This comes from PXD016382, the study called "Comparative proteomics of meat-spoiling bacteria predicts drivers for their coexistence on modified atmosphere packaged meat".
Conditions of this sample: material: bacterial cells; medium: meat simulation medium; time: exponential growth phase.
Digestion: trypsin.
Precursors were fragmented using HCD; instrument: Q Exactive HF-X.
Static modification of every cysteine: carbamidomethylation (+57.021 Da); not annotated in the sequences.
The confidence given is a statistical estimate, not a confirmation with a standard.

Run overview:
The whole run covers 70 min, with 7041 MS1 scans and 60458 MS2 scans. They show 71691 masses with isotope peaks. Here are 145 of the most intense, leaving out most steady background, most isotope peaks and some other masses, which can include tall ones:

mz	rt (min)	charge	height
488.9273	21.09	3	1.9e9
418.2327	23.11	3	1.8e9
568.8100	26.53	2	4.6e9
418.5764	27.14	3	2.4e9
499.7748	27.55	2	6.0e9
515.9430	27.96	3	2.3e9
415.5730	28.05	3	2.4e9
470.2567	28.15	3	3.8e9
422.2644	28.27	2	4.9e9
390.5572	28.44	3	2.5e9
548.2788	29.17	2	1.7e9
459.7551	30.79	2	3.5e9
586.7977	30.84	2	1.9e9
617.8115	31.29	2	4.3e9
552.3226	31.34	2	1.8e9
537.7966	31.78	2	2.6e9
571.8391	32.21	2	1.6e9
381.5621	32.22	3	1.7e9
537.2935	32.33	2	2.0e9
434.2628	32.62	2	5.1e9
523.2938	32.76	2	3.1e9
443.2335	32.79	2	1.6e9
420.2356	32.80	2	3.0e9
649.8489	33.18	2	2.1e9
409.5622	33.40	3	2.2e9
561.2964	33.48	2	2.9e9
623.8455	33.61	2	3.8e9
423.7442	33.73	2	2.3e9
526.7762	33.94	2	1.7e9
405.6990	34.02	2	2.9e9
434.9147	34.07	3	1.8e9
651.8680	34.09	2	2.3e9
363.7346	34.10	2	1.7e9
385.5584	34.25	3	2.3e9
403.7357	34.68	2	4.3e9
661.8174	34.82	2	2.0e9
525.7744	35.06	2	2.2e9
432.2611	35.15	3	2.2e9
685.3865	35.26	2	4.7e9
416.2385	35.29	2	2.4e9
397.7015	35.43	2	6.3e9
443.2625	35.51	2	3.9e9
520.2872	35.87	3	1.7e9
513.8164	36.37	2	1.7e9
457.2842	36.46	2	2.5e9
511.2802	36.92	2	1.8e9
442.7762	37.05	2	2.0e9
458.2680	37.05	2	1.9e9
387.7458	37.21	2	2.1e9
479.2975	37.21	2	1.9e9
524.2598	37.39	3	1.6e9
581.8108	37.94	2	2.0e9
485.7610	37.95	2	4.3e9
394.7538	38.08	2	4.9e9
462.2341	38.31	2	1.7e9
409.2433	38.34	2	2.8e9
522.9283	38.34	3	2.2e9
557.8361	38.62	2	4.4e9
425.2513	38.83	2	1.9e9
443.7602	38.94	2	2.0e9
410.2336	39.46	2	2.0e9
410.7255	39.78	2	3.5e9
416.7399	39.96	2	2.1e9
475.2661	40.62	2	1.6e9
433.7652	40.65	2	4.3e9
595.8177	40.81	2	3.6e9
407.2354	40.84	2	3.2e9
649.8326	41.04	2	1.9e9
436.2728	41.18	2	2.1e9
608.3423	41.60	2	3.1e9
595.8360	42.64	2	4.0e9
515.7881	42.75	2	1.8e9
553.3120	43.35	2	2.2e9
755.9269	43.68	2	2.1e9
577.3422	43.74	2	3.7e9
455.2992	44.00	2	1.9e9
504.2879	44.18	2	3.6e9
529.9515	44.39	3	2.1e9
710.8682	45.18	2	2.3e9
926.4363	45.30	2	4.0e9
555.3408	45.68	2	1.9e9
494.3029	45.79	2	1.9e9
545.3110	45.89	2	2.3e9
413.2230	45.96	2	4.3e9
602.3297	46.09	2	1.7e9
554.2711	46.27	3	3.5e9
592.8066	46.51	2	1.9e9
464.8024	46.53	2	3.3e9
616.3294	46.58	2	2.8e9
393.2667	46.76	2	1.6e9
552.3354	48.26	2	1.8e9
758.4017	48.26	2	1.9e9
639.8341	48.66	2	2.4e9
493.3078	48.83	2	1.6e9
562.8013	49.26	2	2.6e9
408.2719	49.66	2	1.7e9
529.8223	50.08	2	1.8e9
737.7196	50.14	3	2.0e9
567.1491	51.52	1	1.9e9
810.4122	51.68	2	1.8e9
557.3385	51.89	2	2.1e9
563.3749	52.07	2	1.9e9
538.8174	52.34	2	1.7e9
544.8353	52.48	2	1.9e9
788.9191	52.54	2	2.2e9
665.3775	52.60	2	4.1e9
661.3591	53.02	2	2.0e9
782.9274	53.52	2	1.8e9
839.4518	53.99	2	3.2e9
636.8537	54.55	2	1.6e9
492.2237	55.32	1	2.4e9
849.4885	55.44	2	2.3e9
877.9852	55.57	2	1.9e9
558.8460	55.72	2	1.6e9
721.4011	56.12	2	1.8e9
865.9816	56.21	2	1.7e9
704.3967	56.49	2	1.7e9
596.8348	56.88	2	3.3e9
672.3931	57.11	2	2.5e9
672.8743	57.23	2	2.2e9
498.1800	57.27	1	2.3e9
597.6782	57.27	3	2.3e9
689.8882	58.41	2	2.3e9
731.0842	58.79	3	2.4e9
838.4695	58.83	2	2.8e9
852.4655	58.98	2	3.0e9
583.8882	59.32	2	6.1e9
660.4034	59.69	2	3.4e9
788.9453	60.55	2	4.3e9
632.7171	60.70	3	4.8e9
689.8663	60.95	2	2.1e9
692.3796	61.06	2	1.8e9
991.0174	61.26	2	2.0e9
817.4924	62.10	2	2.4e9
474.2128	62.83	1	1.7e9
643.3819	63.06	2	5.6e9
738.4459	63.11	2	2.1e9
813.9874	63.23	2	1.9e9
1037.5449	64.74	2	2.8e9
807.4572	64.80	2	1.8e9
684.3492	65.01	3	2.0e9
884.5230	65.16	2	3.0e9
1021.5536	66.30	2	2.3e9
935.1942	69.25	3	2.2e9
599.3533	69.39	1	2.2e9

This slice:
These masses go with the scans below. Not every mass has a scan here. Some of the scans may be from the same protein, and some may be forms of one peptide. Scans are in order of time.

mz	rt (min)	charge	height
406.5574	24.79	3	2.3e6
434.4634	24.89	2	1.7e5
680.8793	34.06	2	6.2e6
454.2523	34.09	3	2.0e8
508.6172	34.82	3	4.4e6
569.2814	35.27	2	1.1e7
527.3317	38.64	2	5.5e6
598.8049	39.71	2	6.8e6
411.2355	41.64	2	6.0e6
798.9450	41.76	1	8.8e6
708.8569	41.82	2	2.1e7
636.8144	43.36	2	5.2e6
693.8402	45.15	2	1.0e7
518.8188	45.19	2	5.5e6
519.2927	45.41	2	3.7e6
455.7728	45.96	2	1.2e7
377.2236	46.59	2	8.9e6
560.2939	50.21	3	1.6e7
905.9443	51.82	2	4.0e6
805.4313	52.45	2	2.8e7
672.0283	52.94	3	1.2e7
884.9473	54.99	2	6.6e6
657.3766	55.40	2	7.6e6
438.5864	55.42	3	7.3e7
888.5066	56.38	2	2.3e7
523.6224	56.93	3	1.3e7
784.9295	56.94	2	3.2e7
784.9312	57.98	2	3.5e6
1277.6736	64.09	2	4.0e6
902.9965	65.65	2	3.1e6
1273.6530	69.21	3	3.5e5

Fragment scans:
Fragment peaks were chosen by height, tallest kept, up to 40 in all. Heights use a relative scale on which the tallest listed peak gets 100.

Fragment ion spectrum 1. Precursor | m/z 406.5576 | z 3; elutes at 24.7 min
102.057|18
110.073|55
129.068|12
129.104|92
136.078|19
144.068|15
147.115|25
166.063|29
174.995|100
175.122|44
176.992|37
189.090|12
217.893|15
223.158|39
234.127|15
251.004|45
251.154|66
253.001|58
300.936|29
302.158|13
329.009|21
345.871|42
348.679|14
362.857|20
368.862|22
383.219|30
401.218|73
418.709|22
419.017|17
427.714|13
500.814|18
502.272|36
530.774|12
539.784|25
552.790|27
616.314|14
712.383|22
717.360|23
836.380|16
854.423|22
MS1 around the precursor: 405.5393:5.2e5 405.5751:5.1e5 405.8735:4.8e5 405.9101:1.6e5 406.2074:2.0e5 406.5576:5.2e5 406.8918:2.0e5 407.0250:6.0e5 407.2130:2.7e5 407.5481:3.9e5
Fragment annotation: 175.12 -> y1 +R | 401.22 -> y3 +PE | 502.27 -> y4 +T | 616.31 -> y5 +N | 717.36 -> y6 +T | 854.42 -> y7 +H | 427.71 -> y7++ | 552.79 -> y9++ +HI | 368.86 -> y9+++ | 251.15 -> b2 +IH | 418.71 -> y7-H2O++ | 223.16 -> a2 | 102.06 -> immonium E | 110.07 -> immonium H
Proposed peptide: IHIHTNTPER (high, 99%)

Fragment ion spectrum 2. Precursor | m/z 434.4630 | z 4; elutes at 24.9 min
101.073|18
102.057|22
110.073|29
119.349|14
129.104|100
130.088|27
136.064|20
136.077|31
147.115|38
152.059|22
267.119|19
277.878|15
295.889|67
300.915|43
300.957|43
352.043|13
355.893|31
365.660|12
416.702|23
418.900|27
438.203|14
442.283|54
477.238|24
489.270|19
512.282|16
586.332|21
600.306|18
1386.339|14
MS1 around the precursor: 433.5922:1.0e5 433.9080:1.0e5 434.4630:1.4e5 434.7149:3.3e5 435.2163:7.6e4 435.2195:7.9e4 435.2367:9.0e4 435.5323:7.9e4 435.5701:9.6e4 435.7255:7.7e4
Fragment annotation: -
Proposed peptide: no reliable match

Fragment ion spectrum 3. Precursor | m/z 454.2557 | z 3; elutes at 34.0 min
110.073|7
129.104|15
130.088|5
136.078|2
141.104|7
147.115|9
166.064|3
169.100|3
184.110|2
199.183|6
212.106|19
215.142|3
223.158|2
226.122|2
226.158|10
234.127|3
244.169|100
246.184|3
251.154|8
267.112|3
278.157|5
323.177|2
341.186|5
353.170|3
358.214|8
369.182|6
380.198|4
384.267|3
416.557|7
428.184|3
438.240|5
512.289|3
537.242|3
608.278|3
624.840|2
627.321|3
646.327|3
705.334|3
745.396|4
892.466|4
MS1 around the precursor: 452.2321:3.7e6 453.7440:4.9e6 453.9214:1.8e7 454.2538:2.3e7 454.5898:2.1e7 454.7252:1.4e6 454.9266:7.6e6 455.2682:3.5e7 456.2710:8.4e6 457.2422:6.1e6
Fragment annotation: 147.12 -> y1 +K | 246.18 -> y2 +V | 512.29 -> y4 +HE | 627.32 -> y5 +D | 416.56 -> y10+++ | 251.15 -> b2 +LH | 380.20 -> b3 +E | 129.10 -> y1-H2O | 130.09 -> y1-NH3 | 223.16 -> a2 | 110.07 -> immonium H
Proposed peptide: LHELQLDHEVK (fairly high, 90%)

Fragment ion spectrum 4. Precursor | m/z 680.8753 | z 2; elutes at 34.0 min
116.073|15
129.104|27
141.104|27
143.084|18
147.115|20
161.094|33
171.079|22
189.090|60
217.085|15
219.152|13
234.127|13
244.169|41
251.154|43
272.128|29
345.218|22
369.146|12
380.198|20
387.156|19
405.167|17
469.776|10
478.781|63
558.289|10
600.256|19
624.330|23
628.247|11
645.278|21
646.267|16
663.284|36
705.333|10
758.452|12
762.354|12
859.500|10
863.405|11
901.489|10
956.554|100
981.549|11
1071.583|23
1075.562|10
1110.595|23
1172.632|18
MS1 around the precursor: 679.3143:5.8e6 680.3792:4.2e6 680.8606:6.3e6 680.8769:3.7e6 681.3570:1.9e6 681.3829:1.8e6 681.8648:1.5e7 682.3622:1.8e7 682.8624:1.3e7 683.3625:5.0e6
The same neutral mass as scan 3, in a different charge state and at about the same time. Shared peaks include that scan's b2, b3 and y1.
Fragment annotation: 147.12 -> y1 +K | 981.55 -> y8 | 1110.60 -> y9 +E | 624.33 -> y10++ +H | 251.15 -> b2 +LH | 380.20 -> b3 +E | 558.29 -> b9++ | 129.10 -> y1-H2O
Proposed peptide: LHELQLDHEVK (high, 99%)

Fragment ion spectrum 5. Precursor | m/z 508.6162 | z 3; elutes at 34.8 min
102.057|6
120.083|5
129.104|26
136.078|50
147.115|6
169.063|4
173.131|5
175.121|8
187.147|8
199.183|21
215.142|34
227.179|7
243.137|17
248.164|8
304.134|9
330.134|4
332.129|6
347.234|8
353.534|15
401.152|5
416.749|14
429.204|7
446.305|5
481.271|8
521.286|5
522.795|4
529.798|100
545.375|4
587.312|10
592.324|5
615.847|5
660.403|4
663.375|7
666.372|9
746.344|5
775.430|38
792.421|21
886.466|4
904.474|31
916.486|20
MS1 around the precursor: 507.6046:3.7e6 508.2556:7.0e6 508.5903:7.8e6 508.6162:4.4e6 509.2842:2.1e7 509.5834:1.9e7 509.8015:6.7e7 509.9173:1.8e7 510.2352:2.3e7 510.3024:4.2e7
Fragment annotation: -
Proposed peptide: unknown

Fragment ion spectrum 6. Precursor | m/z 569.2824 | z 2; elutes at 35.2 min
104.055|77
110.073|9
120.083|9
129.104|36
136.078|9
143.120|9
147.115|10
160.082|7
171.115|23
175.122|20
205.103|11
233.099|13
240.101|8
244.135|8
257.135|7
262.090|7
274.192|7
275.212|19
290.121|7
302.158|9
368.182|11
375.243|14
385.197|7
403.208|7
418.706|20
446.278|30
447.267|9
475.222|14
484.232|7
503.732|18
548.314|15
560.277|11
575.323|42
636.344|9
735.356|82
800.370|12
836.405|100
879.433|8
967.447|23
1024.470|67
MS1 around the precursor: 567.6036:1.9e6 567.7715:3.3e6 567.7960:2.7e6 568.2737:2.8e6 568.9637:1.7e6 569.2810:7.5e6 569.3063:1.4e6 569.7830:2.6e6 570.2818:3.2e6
Fragment annotation: 175.12 -> y1 +R | 274.19 -> y2 +V | 375.24 -> y3 +T | 446.28 -> y4 +A | 575.32 -> y5 +E | 735.36 -> y6 +C | 368.18 -> y6++ | 836.41 -> y7 +T | 418.71 -> y7++ | 967.45 -> y8 +M | 484.23 -> y8++ | 1024.47 -> y9 +G | 171.12 -> b2 +LG | 302.16 -> b3 +M | 403.21 -> b4 +T | 475.22 -> y8-H2O++ | 503.73 -> y9-H2O++ | 385.20 -> b4-H2O | 143.12 -> a2 | 560.28 -> precursor-H2O++ | 205.10 -> int(MT-CO) | 233.10 -> int(MT) | 262.09 -> int(TC) | 290.12 -> int(GMT) | 104.06 -> immonium M
Proposed peptide: LGMTCEATVR (high, 99%)

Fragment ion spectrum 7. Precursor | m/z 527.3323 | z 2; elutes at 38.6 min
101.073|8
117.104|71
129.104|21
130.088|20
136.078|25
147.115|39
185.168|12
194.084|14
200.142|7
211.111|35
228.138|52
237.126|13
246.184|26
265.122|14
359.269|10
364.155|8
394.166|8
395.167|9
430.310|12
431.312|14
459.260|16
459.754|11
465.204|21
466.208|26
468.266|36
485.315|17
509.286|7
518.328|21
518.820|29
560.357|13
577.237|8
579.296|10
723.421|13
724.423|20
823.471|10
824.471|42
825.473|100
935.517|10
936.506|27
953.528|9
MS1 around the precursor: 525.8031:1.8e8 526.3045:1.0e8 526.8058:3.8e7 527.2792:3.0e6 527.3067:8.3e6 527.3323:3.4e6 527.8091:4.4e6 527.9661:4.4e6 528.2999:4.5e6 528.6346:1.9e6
Fragment annotation: 147.12 -> y1 +K | 130.09 -> y1-NH3 | 101.07 -> a1 | 518.33 -> precursor-H2O++ | 518.82 -> precursor-NH3++
Proposed peptide: QGIELRPIK (low, 60%)

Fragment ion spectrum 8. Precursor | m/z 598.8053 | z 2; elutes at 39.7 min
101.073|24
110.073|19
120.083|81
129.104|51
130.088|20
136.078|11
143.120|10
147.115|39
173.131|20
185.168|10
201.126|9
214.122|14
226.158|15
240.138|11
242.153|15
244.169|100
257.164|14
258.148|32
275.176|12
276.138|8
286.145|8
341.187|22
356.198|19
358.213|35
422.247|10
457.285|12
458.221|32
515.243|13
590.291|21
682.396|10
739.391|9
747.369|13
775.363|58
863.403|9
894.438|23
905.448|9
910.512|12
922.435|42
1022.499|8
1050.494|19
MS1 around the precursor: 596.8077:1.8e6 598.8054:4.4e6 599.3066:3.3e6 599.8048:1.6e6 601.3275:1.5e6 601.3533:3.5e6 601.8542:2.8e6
Fragment annotation: 147.12 -> y1 +K | 275.18 -> y2 +Q | 422.25 -> y3 +F | 739.39 -> y6 +GPY | 458.22 -> b3 +RWD | 515.24 -> b4 +G | 775.36 -> b6 +PY | 922.44 -> b7 +F | 1050.49 -> b8 +Q | 129.10 -> y1-H2O | 130.09 -> y1-NH3 | 257.16 -> y2-H2O | 258.15 -> y2-NH3 | 747.37 -> a6 | 894.44 -> a7 | 1022.50 -> a8 | 590.29 -> precursor-NH3++ | 276.14 -> int(FQ) | 101.07 -> immonium Q | 120.08 -> immonium F | 136.08 -> immonium Y
Proposed peptide: RWDGPYFQK (high, 99%)

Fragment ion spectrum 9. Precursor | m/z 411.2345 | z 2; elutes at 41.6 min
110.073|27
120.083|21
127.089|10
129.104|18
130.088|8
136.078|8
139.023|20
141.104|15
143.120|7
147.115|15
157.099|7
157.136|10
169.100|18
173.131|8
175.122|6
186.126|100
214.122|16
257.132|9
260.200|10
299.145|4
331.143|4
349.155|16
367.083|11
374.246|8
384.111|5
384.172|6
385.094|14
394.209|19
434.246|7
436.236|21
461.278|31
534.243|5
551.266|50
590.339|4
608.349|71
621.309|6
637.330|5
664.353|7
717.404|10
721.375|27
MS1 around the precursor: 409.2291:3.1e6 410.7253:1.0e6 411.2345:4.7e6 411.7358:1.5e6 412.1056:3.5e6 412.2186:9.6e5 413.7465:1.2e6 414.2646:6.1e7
Fragment annotation: 147.12 -> y1 +K | 260.20 -> y2 +L | 374.25 -> y3 +N | 461.28 -> y4 +S | 608.35 -> y5 +F | 214.12 -> b2 +NV | 129.10 -> y1-H2O | 130.09 -> y1-NH3 | 590.34 -> y5-H2O | 186.13 -> a2 | 331.14 -> int(FSN-H2O) | 349.16 -> int(FSN) | 120.08 -> immonium F
Proposed peptide: NVFSNLK (high, 99%)

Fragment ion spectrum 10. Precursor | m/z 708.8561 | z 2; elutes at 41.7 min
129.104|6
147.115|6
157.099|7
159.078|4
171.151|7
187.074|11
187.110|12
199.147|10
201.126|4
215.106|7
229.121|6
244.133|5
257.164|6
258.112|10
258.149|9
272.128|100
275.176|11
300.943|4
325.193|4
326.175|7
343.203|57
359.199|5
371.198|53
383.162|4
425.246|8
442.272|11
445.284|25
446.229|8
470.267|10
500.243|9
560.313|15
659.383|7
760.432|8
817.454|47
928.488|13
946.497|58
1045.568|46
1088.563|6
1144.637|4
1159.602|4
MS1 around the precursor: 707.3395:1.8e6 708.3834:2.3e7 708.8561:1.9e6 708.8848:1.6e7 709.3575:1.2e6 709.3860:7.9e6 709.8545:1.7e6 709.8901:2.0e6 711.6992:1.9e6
Fragment annotation: 147.12 -> y1 +K | 359.20 -> y3 +PD | 446.23 -> y4 +S | 1088.56 -> y10 | 1159.60 -> y11 +A | 187.07 -> b2 +DA | 258.11 -> b3 +A | 129.10 -> y1-H2O | 244.13 -> y2-H2O | 159.08 -> a2
Proposed peptide: DAAADETLAISPDK (fairly high, 90%)

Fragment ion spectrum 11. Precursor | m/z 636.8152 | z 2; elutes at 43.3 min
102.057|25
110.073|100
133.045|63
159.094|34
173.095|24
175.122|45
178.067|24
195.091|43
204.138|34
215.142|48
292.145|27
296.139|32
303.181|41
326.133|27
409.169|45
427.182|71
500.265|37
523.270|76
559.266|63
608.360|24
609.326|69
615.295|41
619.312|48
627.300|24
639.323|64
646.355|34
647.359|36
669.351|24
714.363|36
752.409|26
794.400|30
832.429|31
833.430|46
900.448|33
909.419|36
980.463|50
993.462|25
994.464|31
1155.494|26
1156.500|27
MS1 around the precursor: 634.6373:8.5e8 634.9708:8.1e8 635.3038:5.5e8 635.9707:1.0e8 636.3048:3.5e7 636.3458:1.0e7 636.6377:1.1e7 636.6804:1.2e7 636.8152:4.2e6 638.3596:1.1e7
Fragment annotation: 175.12 -> y1 +R | 500.27 -> y4 +NPN | 615.30 -> y5 +D | 714.36 -> y6 +V | 900.45 -> y7 +W | 639.32 -> b5-H2O | 102.06 -> a1 | 215.14 -> a2 | 159.09 -> immonium W
Proposed peptide: ELEWVDNPNR isolated at M+1 (high, 99%)

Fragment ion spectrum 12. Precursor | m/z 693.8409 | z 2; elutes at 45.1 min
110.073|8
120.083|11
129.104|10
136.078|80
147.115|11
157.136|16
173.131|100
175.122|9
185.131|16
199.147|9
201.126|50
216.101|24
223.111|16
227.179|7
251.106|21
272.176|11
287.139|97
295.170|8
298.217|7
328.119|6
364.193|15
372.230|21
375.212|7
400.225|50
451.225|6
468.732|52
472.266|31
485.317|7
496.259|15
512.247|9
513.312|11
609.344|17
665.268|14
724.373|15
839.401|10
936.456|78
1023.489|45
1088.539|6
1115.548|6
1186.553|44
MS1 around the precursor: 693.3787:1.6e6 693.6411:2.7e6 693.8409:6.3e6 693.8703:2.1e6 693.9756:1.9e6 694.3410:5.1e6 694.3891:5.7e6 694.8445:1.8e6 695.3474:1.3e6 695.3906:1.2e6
Fragment annotation: 175.12 -> y1 +R | 496.26 -> y4 +ASY | 609.34 -> y5 +I | 724.37 -> y6 +D | 839.40 -> y7 +D | 936.46 -> y8 +P | 468.73 -> y8++ | 1023.49 -> y9 +S | 512.25 -> y9++ | 1186.55 -> y10 +Y | 201.13 -> b2 +SI | 364.19 -> b3 +Y | 451.23 -> b4 +S | 173.13 -> a2 | 157.14 -> int(IA-CO) | 185.13 -> int(IA) | 223.11 -> int(YS-CO) | 251.11 -> int(YS) | 328.12 -> int(PDD) | 136.08 -> immonium Y
Proposed peptide: SIYSPDDIASYR (high, 99%)

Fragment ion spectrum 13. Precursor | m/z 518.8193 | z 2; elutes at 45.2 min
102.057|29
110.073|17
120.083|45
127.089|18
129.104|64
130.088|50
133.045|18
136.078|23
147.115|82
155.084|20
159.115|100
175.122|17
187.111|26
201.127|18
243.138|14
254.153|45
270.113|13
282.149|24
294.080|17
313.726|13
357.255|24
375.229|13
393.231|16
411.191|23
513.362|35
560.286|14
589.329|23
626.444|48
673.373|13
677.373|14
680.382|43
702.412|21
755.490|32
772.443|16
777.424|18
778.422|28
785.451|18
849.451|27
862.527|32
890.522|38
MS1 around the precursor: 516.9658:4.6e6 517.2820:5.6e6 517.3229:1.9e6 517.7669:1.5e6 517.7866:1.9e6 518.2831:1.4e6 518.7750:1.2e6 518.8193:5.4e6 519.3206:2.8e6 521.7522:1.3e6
Fragment annotation: 147.12 -> y1 +K | 357.26 -> y3 +PI | 513.36 -> y4 +R | 626.44 -> y5 +L | 313.73 -> y5++ | 755.49 -> y6 +E | 282.15 -> b3 +(-17.03)-QGI | 411.19 -> b4 +E | 680.38 -> b6 +LR | 890.52 -> b8 +PI | 129.10 -> y1-H2O | 130.09 -> y1-NH3 | 254.15 -> a3 | 862.53 -> a8 | 102.06 -> immonium E
Proposed peptide: (-17.03)-QGIELRPIK (high, 99%)

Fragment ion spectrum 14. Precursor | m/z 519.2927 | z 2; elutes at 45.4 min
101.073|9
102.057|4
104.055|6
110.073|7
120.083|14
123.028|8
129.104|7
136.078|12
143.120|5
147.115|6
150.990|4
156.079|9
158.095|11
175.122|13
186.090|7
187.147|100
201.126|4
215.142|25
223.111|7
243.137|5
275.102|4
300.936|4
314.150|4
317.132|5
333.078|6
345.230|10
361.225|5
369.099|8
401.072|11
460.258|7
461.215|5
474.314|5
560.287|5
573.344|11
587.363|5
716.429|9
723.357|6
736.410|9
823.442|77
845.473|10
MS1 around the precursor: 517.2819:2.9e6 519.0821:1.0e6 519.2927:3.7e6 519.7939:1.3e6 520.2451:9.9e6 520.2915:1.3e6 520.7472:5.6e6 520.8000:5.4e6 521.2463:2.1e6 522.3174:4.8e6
Fragment annotation: 175.12 -> y1 +R | 345.23 -> y3 +AV | 460.26 -> y4 +D | 573.34 -> y5 +L | 736.41 -> y6 +Y | 823.44 -> y7 +S | 215.14 -> b2 +TI | 158.10 -> y1-NH3 | 187.15 -> a2 | 201.13 -> int(IS) | 136.08 -> immonium Y
Proposed peptide: TISYLDAVR (high, 99%)

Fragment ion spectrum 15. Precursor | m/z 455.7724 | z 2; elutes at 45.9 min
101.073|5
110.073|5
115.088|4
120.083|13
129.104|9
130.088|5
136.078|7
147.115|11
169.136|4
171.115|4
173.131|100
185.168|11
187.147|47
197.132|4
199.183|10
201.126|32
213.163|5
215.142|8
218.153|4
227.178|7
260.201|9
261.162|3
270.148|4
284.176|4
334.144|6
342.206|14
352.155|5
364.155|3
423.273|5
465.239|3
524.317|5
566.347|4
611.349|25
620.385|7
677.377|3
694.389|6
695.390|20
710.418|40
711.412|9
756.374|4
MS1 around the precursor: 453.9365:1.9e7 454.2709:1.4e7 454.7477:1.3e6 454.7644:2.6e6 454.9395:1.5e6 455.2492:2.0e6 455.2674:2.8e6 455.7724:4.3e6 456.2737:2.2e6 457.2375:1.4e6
Fragment annotation: 147.12 -> y1 +K | 260.20 -> y2 +L | 524.32 -> y4 +TY | 611.35 -> y5 +S | 710.42 -> y6 +V | 201.13 -> b2 +SL | 129.10 -> y1-H2O | 130.09 -> y1-NH3 | 173.13 -> a2 | 185.17 -> int(LV-CO) | 213.16 -> int(LV) | 334.14 -> int(STY-H2O) | 352.16 -> int(STY) | 465.24 -> int(STYL) | 136.08 -> immonium Y
Proposed peptide: SLVSTYLK (high, 99%)

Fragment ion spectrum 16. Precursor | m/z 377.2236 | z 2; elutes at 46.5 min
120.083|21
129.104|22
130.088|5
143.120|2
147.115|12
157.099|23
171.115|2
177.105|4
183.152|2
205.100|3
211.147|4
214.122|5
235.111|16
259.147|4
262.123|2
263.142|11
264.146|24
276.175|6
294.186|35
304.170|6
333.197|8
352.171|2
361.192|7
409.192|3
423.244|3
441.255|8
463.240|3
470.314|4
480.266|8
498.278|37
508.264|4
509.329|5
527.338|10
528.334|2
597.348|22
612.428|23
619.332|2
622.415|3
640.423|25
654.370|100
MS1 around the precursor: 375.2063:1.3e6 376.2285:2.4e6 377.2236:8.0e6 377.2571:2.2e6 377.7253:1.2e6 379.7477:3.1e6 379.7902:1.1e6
Fragment annotation: 147.12 -> y1 +K | 294.19 -> y2 +F | 441.26 -> y3 +F | 498.28 -> y4 +G | 597.35 -> y5 +V | 654.37 -> y6 +G | 157.10 -> b2 +VG | 130.09 -> y1-NH3 | 276.18 -> y2-H2O | 423.24 -> y3-H2O | 480.27 -> y4-H2O | 129.10 -> a2 | 177.11 -> int(GF-CO) | 205.10 -> int(GF) | 214.12 -> int(GVG) | 304.17 -> int(VGF) | 352.17 -> int(GFF) | 361.19 -> int(GVGF) | 120.08 -> immonium F
Proposed peptide: VGVGFFK (high, 99%)

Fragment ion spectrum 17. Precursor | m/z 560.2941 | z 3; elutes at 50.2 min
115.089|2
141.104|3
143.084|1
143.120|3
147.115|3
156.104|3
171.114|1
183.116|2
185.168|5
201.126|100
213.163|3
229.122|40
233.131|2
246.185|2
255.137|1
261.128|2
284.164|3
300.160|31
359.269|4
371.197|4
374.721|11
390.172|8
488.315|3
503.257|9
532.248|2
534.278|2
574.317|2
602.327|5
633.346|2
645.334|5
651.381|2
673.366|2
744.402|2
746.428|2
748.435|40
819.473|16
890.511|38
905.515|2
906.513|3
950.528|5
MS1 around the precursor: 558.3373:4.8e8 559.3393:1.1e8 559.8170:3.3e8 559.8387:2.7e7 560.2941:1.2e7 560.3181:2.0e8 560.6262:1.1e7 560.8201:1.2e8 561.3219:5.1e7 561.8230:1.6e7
Fragment annotation: -
Proposed peptide: no confident match

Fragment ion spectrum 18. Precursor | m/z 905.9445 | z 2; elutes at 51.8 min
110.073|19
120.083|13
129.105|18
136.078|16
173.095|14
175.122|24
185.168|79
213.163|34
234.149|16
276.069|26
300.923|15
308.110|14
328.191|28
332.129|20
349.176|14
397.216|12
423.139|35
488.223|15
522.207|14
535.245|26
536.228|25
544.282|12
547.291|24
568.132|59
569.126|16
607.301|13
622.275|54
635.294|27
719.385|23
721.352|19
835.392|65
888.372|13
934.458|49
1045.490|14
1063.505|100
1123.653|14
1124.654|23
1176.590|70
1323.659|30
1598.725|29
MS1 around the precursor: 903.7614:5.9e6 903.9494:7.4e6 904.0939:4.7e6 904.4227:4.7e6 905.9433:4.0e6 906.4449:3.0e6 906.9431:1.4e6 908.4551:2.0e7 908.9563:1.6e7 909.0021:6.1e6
Fragment annotation: 234.15 -> y2 +SK | 349.18 -> y3 +D | 535.25 -> y5 +GE | 622.28 -> y6 +S | 721.35 -> y7 +V | 835.39 -> y8 +N | 934.46 -> y9 +V | 1063.51 -> y10 +E | 1176.59 -> y11 +I | 1323.66 -> y12 +F | 1598.73 -> y14 +DC | 213.16 -> b2 +VI | 328.19 -> b3 +D | 488.22 -> b4 +C | 635.29 -> b5 +F | 129.11 -> y1-H2O | 1045.49 -> y10-H2O | 185.17 -> a2 | 607.30 -> a5 | 276.07 -> int(DC) | 308.11 -> int(CF) | 423.14 -> int(DCF) | 536.23 -> int(IDCF) | 120.08 -> immonium F
Proposed peptide: VIDCFIEVNVSGEDSK (high, 99%)

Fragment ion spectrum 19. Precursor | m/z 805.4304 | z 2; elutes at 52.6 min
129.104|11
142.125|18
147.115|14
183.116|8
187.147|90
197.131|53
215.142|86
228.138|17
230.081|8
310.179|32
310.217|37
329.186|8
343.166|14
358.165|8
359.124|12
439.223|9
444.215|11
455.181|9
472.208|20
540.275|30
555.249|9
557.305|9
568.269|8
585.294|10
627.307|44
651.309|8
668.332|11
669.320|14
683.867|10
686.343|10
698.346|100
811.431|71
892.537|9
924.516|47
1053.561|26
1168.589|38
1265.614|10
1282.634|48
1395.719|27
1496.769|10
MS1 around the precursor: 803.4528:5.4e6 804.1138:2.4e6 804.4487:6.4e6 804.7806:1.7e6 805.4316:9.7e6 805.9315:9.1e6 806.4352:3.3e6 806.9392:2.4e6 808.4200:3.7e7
Fragment annotation: 147.12 -> y1 +K | 310.18 -> y2 +Y | 439.22 -> y3 +E | 540.28 -> y4 +T | 627.31 -> y5 +S | 698.35 -> y6 +A | 811.43 -> y7 +I | 924.52 -> y8 +L | 1053.56 -> y9 +E | 1168.59 -> y10 +D | 1282.63 -> y11 +N | 1395.72 -> y12 +L | 1496.77 -> y13 +T | 215.14 -> b2 +IT | 557.31 -> b5 +LND | 686.34 -> b6 +E | 129.10 -> y1-H2O | 1265.61 -> y11-NH3 | 197.13 -> b2-H2O | 310.22 -> b3-H2O | 668.33 -> b6-H2O | 669.32 -> b6-NH3 | 187.15 -> a2 | 228.14 -> int(LN) | 230.08 -> int(ND) | 329.19 -> int(TLN) | 343.17 -> int(LND) | 358.17 -> int(DEL) | 359.12 -> int(NDE) | 444.22 -> int(TLND) | 472.21 -> int(LNDE)
Proposed peptide: ITLNDELIASTEYK (high, 99%)

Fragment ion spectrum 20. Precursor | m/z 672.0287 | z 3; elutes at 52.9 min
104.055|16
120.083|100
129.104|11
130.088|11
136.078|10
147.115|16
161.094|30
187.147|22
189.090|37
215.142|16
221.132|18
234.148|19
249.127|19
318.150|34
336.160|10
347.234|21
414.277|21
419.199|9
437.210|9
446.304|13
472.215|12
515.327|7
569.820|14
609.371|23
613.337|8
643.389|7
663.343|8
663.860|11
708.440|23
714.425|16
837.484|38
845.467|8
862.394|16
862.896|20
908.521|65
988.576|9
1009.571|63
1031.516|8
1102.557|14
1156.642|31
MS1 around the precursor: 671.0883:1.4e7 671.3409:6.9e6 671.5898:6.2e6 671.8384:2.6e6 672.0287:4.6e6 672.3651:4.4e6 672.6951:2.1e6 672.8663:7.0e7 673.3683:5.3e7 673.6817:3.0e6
Against scan 19, the neutral mass is about 404.22 Da heavier. The peaks in common include that scan's b2 and y1. Moved by the same mass: scan 19's y5 to 1031.52 (y8 here), y6 to 1102.56 (y9 here).
Fragment annotation: 147.12 -> y1 +K | 1031.52 -> y8 | 1102.56 -> y9 +A | 215.14 -> b2 +IT | 130.09 -> y1-NH3 | 187.15 -> a2 | 120.08 -> immonium F | 136.08 -> immonium Y
Proposed peptide: ITLNDELIASTEYKEFK (medium, 70%)

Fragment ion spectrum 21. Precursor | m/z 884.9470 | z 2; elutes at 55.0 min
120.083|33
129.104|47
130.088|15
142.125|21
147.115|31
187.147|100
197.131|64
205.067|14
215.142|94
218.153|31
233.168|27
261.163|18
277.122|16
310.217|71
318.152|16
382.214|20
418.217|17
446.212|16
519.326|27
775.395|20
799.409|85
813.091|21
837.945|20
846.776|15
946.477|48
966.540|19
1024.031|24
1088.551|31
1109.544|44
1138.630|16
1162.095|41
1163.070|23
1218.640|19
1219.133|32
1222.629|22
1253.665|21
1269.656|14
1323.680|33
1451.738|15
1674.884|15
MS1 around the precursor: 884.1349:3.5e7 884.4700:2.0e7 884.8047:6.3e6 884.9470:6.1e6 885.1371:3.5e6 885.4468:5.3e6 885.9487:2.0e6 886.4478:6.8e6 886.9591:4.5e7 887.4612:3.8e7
Fragment annotation: 147.12 -> y1 +K | 799.41 -> y7 | 946.48 -> y8 +F | 1109.54 -> y9 +Y | 1222.63 -> y10 +L | 1323.68 -> y11 +T | 1451.74 -> y13 +GA | 318.15 -> b3 +GLM(+15.99) | 446.21 -> b5 +GA | 129.10 -> y1-H2O | 130.09 -> y1-NH3 | 382.21 -> b5-CH4SO | 418.22 -> a5 | 120.08 -> immonium F
Proposed peptide: GLM(+15.99)GATLYFPGYATYK (fairly high, 90%)

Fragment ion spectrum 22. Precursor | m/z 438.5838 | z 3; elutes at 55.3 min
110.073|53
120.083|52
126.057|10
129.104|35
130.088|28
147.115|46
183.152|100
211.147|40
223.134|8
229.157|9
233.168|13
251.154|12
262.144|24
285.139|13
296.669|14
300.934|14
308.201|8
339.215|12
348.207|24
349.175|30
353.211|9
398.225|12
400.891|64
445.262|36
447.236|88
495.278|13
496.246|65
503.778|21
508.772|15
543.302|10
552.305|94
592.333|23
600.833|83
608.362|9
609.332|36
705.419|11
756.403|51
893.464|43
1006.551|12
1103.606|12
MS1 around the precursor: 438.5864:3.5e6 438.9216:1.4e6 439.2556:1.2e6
Fragment annotation: 147.12 -> y1 +K | 262.14 -> y2 +D | 349.18 -> y3 +S | 496.25 -> y4 +F | 609.33 -> y5 +I | 756.40 -> y6 +F | 893.46 -> y7 +H | 447.24 -> y7++ | 1006.55 -> y8 +L | 503.78 -> y8++ | 1103.61 -> y9 +P | 552.31 -> y9++ | 600.83 -> y10++ +P | 400.89 -> y10+++ | 211.15 -> b2 +LP | 308.20 -> b3 +P | 705.42 -> b6 +LHF | 353.21 -> b6++ | 129.10 -> y1-H2O | 130.09 -> y1-NH3 | 543.30 -> y9-H2O++ | 183.15 -> a2 | 251.15 -> int(LH) | 285.14 -> int(HF) | 348.21 -> int(PLH) | 398.23 -> int(LHF) | 445.26 -> int(PPLH) | 495.28 -> int(PLHF) | 592.33 -> int(PPLHF) | 608.36 -> int(PLHFI) | 110.07 -> immonium H | 120.08 -> immonium F
Proposed peptide: LPPLHFIFSDK (fairly high, 90%)

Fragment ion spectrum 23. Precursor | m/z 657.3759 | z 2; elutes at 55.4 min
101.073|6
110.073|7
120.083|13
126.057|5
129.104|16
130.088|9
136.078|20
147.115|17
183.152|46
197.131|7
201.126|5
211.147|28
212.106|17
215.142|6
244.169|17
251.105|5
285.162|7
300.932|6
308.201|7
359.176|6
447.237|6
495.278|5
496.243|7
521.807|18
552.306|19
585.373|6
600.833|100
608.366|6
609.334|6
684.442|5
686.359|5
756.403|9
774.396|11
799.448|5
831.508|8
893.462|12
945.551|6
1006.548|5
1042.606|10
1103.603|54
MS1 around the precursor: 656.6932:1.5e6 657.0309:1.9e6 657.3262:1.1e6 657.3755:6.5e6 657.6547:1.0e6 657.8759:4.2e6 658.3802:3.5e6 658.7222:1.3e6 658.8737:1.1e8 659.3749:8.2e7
Same neutral mass as scan 22, at another charge and at about the same time. Recurring here: that scan's y5, y6, y7, y7++, y8, y9, y9++ and y10++.
Fragment annotation: 147.12 -> y1 +K | 496.24 -> y4 +FSD | 609.33 -> y5 +I | 756.40 -> y6 +F | 893.46 -> y7 +H | 447.24 -> y7++ | 1006.55 -> y8 +L | 1103.60 -> y9 +P | 552.31 -> y9++ | 600.83 -> y10++ +P | 211.15 -> b2 +LP | 308.20 -> b3 +P | 129.10 -> y1-H2O | 130.09 -> y1-NH3 | 183.15 -> a2 | 495.28 -> int(PLHF) | 608.37 -> int(PLHFI) | 110.07 -> immonium H | 120.08 -> immonium F
Proposed peptide: LPPLHFIFSDK (high, 99%)

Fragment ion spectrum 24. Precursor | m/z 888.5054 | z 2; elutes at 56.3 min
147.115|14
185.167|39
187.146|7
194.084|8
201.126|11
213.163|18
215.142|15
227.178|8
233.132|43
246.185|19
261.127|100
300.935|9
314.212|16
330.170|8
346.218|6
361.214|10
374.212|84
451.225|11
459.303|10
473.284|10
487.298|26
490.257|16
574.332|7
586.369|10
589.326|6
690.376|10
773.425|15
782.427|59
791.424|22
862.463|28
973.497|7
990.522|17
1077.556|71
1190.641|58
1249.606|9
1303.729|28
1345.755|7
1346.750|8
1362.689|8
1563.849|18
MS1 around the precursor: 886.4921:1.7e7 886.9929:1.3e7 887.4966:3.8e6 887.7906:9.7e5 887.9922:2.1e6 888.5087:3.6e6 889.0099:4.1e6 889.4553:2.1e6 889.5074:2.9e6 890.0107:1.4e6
Fragment annotation: 147.12 -> y1 +K | 246.19 -> y2 +V | 361.21 -> y3 +D | 490.26 -> y4 +E | 589.33 -> y5 +V | 690.38 -> y6 +T | 791.42 -> y7 +T | 862.46 -> y8 +A | 990.52 -> y9 +Q | 1077.56 -> y10 +S | 1190.64 -> y11 +L | 1303.73 -> y12 +I | 1563.85 -> y14 +PY | 782.43 -> y14++ | 213.16 -> b2 +VI | 473.28 -> b4 +PY | 586.37 -> b5 +I | 973.50 -> y9-NH3 | 773.43 -> y14-H2O++ | 185.17 -> a2 | 201.13 -> int(LS) | 227.18 -> int(IL) | 233.13 -> int(PY-CO) | 261.13 -> int(PY) | 314.21 -> int(ILS) | 330.17 -> int(TVE) | 374.21 -> int(IPY) | 487.30 -> int(IPYI) | 574.33 -> int(PYILS)
Proposed peptide: VIPYILSQATTVEDVK (high, 99%)

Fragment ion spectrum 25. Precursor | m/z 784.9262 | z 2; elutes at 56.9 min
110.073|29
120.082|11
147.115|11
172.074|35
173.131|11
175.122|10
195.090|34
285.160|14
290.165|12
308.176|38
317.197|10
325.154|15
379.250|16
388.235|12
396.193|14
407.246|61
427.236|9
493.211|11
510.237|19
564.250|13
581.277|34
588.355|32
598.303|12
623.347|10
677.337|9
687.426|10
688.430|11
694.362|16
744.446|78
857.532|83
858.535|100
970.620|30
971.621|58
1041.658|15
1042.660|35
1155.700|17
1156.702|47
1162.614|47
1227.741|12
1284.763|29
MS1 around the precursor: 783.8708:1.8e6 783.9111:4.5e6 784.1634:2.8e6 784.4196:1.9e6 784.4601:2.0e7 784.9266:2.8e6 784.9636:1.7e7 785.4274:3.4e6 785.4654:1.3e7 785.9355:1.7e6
Fragment annotation: 147.12 -> y1 +K | 623.35 -> y5 | 1162.61 -> y10 | 195.09 -> b2 +HG | 308.18 -> b3 +L | 407.25 -> b4 +V | 290.17 -> b3-H2O | 379.25 -> a4 | 110.07 -> immonium H | 120.08 -> immonium F
Proposed peptide: HGLVPEDVVSFIEK (fairly high, 90%)
Apparently also in the isolation window: GNLGANAILGVSIAAAR [z=2] - 172.07 -> b2 | 175.12 -> y1 | 285.16 -> b3 | 317.20 -> y3 | 388.24 -> y4 | 588.36 -> y6 | 598.30 -> b7 | 687.43 -> y7 | 744.45 -> y8 | 857.53 -> y9 | 970.62 -> y10 | 1041.66 -> y11 | 1155.70 -> y12

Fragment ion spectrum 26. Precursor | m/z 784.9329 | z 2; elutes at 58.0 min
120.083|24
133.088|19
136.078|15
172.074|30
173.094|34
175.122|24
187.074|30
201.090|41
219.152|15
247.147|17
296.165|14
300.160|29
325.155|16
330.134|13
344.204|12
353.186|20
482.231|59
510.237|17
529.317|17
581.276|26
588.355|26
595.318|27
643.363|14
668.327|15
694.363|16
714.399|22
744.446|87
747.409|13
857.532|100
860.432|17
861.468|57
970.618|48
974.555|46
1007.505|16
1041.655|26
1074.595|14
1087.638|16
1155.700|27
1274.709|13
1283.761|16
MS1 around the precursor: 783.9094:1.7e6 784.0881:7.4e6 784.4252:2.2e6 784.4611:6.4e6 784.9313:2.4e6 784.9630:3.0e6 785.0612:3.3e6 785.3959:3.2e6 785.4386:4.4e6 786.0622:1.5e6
Fragment annotation: 175.12 -> y1 +R | 529.32 -> y4 +PEK | 643.36 -> y5 +N | 714.40 -> y6 +A | 861.47 -> y7 +F | 974.56 -> y8 +I | 1087.64 -> y9 +I | 296.17 -> b3 +(-17.03)-QAL | 353.19 -> b4 +G | 482.23 -> b5 +E | 595.32 -> b6 +I | 300.16 -> int(LGE) | 120.08 -> immonium F
Proposed peptide: (-17.03)-QALGEIIFANPEKR (fairly high, 90%)
Apparently also in the isolation window: GNLGANAILGVSIAAAR [z=2] - 172.07 -> b2 | 588.36 -> y6 | 744.45 -> y8 | 857.53 -> y9 | 970.62 -> y10 | 1041.66 -> y11 | 1155.70 -> y12 | 1283.76 -> y14

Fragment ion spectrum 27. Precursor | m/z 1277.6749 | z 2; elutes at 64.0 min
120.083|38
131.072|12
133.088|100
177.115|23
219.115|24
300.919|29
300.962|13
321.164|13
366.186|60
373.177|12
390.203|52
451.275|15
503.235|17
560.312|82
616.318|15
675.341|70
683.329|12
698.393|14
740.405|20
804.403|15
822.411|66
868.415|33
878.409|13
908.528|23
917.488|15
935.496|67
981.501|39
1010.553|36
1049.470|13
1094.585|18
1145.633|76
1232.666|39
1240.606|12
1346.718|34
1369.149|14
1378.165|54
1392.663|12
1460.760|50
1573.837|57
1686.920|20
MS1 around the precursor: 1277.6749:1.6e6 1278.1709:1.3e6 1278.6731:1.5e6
Fragment annotation: 390.20 -> y3 +NEK | 560.31 -> y5 +GI | 675.34 -> y6 +D | 822.41 -> y7 +F | 935.50 -> y8 +L | 1145.63 -> y10 +PI | 1232.67 -> y11 +S | 1346.72 -> y12 +N | 1460.76 -> y13 +N | 1573.84 -> y14 +L | 1686.92 -> y15 +I | 219.12 -> b2 +FA | 366.19 -> b3 +F | 683.33 -> b6 +IGM(+15.99) | 868.42 -> b8 +GQ | 981.50 -> b9 +I | 1094.59 -> b10 +L | 373.18 -> y3-NH3 | 804.40 -> y7-H2O | 917.49 -> y8-H2O | 120.08 -> immonium F
Proposed peptide: FAFIGM(+15.99)GQILNNSPILFDGINEK (high, 99%)

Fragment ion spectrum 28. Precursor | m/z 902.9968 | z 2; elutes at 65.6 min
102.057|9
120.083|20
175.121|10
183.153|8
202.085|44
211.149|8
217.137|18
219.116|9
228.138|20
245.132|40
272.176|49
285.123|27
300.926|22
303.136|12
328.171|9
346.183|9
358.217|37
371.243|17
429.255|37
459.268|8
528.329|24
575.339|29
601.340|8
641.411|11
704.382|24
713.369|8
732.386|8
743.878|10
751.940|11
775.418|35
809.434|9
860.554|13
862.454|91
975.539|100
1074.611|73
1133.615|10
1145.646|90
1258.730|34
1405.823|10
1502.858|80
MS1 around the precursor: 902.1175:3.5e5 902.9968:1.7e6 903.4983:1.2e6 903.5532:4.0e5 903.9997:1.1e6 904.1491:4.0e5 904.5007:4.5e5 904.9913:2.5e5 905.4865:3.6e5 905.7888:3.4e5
Fragment annotation: 175.12 -> y1 +R | 272.18 -> y2 +P | 371.24 -> y3 +V | 575.34 -> y5 +GF | 704.38 -> y6 +E | 775.42 -> y7 +A | 862.45 -> y8 +S | 975.54 -> y9 +L | 1074.61 -> y10 +V | 1145.65 -> y11 +A | 1258.73 -> y12 +L | 1502.86 -> y14 +PF | 751.94 -> y14++ | 202.09 -> b2 +NS | 303.14 -> b3 +T | 285.12 -> b3-H2O | 713.37 -> b7-H2O | 217.14 -> int(PF-CO) | 245.13 -> int(PF) | 328.17 -> int(TPF-H2O) | 346.18 -> int(TPF) | 358.22 -> int(PFL) | 429.26 -> int(PFLA) | 459.27 -> int(TPFL) | 528.33 -> int(PFLAV) | 641.41 -> int(PFLAVL) | 102.06 -> immonium E | 120.08 -> immonium F
Proposed peptide: NSTPFLAVLSAEGFVPR (high, 99%)

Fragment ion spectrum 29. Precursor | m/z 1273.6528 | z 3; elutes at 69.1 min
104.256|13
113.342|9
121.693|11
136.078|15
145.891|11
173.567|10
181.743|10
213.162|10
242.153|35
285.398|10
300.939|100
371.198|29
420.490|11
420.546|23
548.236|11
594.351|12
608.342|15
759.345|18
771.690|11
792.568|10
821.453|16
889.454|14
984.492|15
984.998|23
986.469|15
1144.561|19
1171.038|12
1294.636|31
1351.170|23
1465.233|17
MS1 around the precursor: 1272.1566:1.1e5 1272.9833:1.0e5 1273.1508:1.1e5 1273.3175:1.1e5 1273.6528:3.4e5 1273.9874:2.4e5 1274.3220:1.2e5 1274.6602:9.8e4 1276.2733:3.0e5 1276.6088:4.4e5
Fragment annotation: 608.34 -> y5 | 821.45 -> y7 +NV | 984.49 -> y17++ | 1294.64 -> y23++ | 1351.17 -> y24++ +I | 242.15 -> b2 +LQ | 371.20 -> b3 +E | 889.45 -> b7 | 759.35 -> b6-NH3 | 986.47 -> b8-NH3 | 136.08 -> immonium Y | 985.00 -> y17++ 13C
Proposed peptide: LQEYQNINIIGLM(+15.99)TMAPFTSNDDELKNVFSNLK isolated at M+2 (low, 40%); LQEYQNINIIGLMTM(+15.99)APFTSNDDELKNVFSNLK isolated at M+2 (low, 40%); LQEYQNIN(+0.98)IIGLM(+15.99)TMAPFTSNDDELKNVFSNLK isolated at M+1 (very low, 10%)

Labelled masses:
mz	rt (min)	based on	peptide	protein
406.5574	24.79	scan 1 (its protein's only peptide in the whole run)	IHIHTNTPER	Fatty acid-binding protein DegV (A0A1D2LSL7) (rests on one peptide)
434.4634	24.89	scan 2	unknown	-
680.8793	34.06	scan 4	LHELQLDHEVK	Uncharacterized protein (A0A2X0QQY7)
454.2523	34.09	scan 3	LHELQLDHEVK	Uncharacterized protein (A0A2X0QQY7)
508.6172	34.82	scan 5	unknown	-
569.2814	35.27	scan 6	LGMTCEATVR	N-acetyltransferase (A0A1D2KW54)
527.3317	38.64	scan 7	QGIELRPIK (uncertain)	N-acetyltransferase (A0A1D2KW54), if the peptide is right
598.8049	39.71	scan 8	RWDGPYFQK	N-acetyltransferase (A0A1D2KW54)
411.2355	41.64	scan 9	NVFSNLK	Pyridoxal phosphate homeostasis protein (A0A1D2LWJ8)
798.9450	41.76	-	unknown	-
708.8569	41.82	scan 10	DAAADETLAISPDK	Linear amide C-N hydrolase (A0A1D2LKP9)
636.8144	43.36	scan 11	ELEWVDNPNR isolated at M+1	N-acetyltransferase (A0A1D2KW54)
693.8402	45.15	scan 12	SIYSPDDIASYR	DUF1189 domain-containing protein (A0A1D2LTE8)
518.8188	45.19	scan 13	(-17.03)-QGIELRPIK	N-acetyltransferase (A0A1D2KW54)
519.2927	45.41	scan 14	TISYLDAVR	DUF1189 domain-containing protein (A0A1D2LTE8)
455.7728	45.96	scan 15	SLVSTYLK	coaE
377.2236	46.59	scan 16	VGVGFFK	DUF1189 domain-containing protein (A0A1D2LTE8)
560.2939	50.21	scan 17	unknown	-
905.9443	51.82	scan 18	VIDCFIEVNVSGEDSK	Pyridoxal phosphate homeostasis protein (A0A1D2LWJ8)
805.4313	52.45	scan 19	ITLNDELIASTEYK	Linear amide C-N hydrolase (A0A1D2LKP9)
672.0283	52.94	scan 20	ITLNDELIASTEYKEFK (uncertain)	Linear amide C-N hydrolase (A0A1D2LKP9), if the peptide is right
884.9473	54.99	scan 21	GLM(+15.99)GATLYFPGYATYK	Linear amide C-N hydrolase (A0A1D2LKP9)
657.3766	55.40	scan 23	LPPLHFIFSDK	Linear amide C-N hydrolase (A0A1D2LKP9)
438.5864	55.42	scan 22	LPPLHFIFSDK	Linear amide C-N hydrolase (A0A1D2LKP9)
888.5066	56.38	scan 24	VIPYILSQATTVEDVK	Linear amide C-N hydrolase (A0A1D2LKP9)
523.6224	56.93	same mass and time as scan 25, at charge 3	HGLVPEDVVSFIEK	Pyridoxal phosphate homeostasis protein (A0A1D2LWJ8)
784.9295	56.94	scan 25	HGLVPEDVVSFIEK	Pyridoxal phosphate homeostasis protein (A0A1D2LWJ8)
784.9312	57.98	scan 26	(-17.03)-QALGEIIFANPEKR	coaE
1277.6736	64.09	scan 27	FAFIGM(+15.99)GQILNNSPILFDGINEK	Linear amide C-N hydrolase (A0A1D2LKP9)
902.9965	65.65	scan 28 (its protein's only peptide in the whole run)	NSTPFLAVLSAEGFVPR	Phosphotransferase (A0A1D2KV45) (rests on one peptide)
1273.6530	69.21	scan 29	LQEYQNINIIGLM(+15.99)TMAPFTSNDDELKNVFSNLK isolated at M+2 (modification uncertain)	Pyridoxal phosphate homeostasis protein (A0A1D2LWJ8)

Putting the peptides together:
- Scans 6, 8, 11 and 13: 4 peptides of N-acetyltransferase (CNY62_11580, A0A1D2KW54). These scans cover residues 4-12, 33-41, 54-63 and 145-154 of its 181 residues. Scan 7 may belong here too.
- Scans 9, 18, 25 and 29: 4 peptides of Pyridoxal phosphate homeostasis protein (BTBSAS_30107, A0A1D2LWJ8). These scans cover residues 114-176 of its 224 residues.
- Scans 10, 19, 21, 22, 23, 24 and 27: 6 peptides of Linear amide C-N hydrolase (CNY62_12745, A0A1D2LKP9). These scans cover residues 55-123, 143-153 and 306-319 of its 333 residues. Scan 20 may belong here too.
- Scans 12, 14 and 16: 3 peptides of DUF1189 domain-containing protein (CNY62_01920, A0A1D2LTE8). These scans cover residues 10-21, 115-121 and 199-207 of its 265 residues.
- Scans 15 and 26: 2 peptides of Dephospho-CoA kinase (coaE, A0A1D2K8R8). These scans cover residues 16-23 and 67-80 of its 199 residues.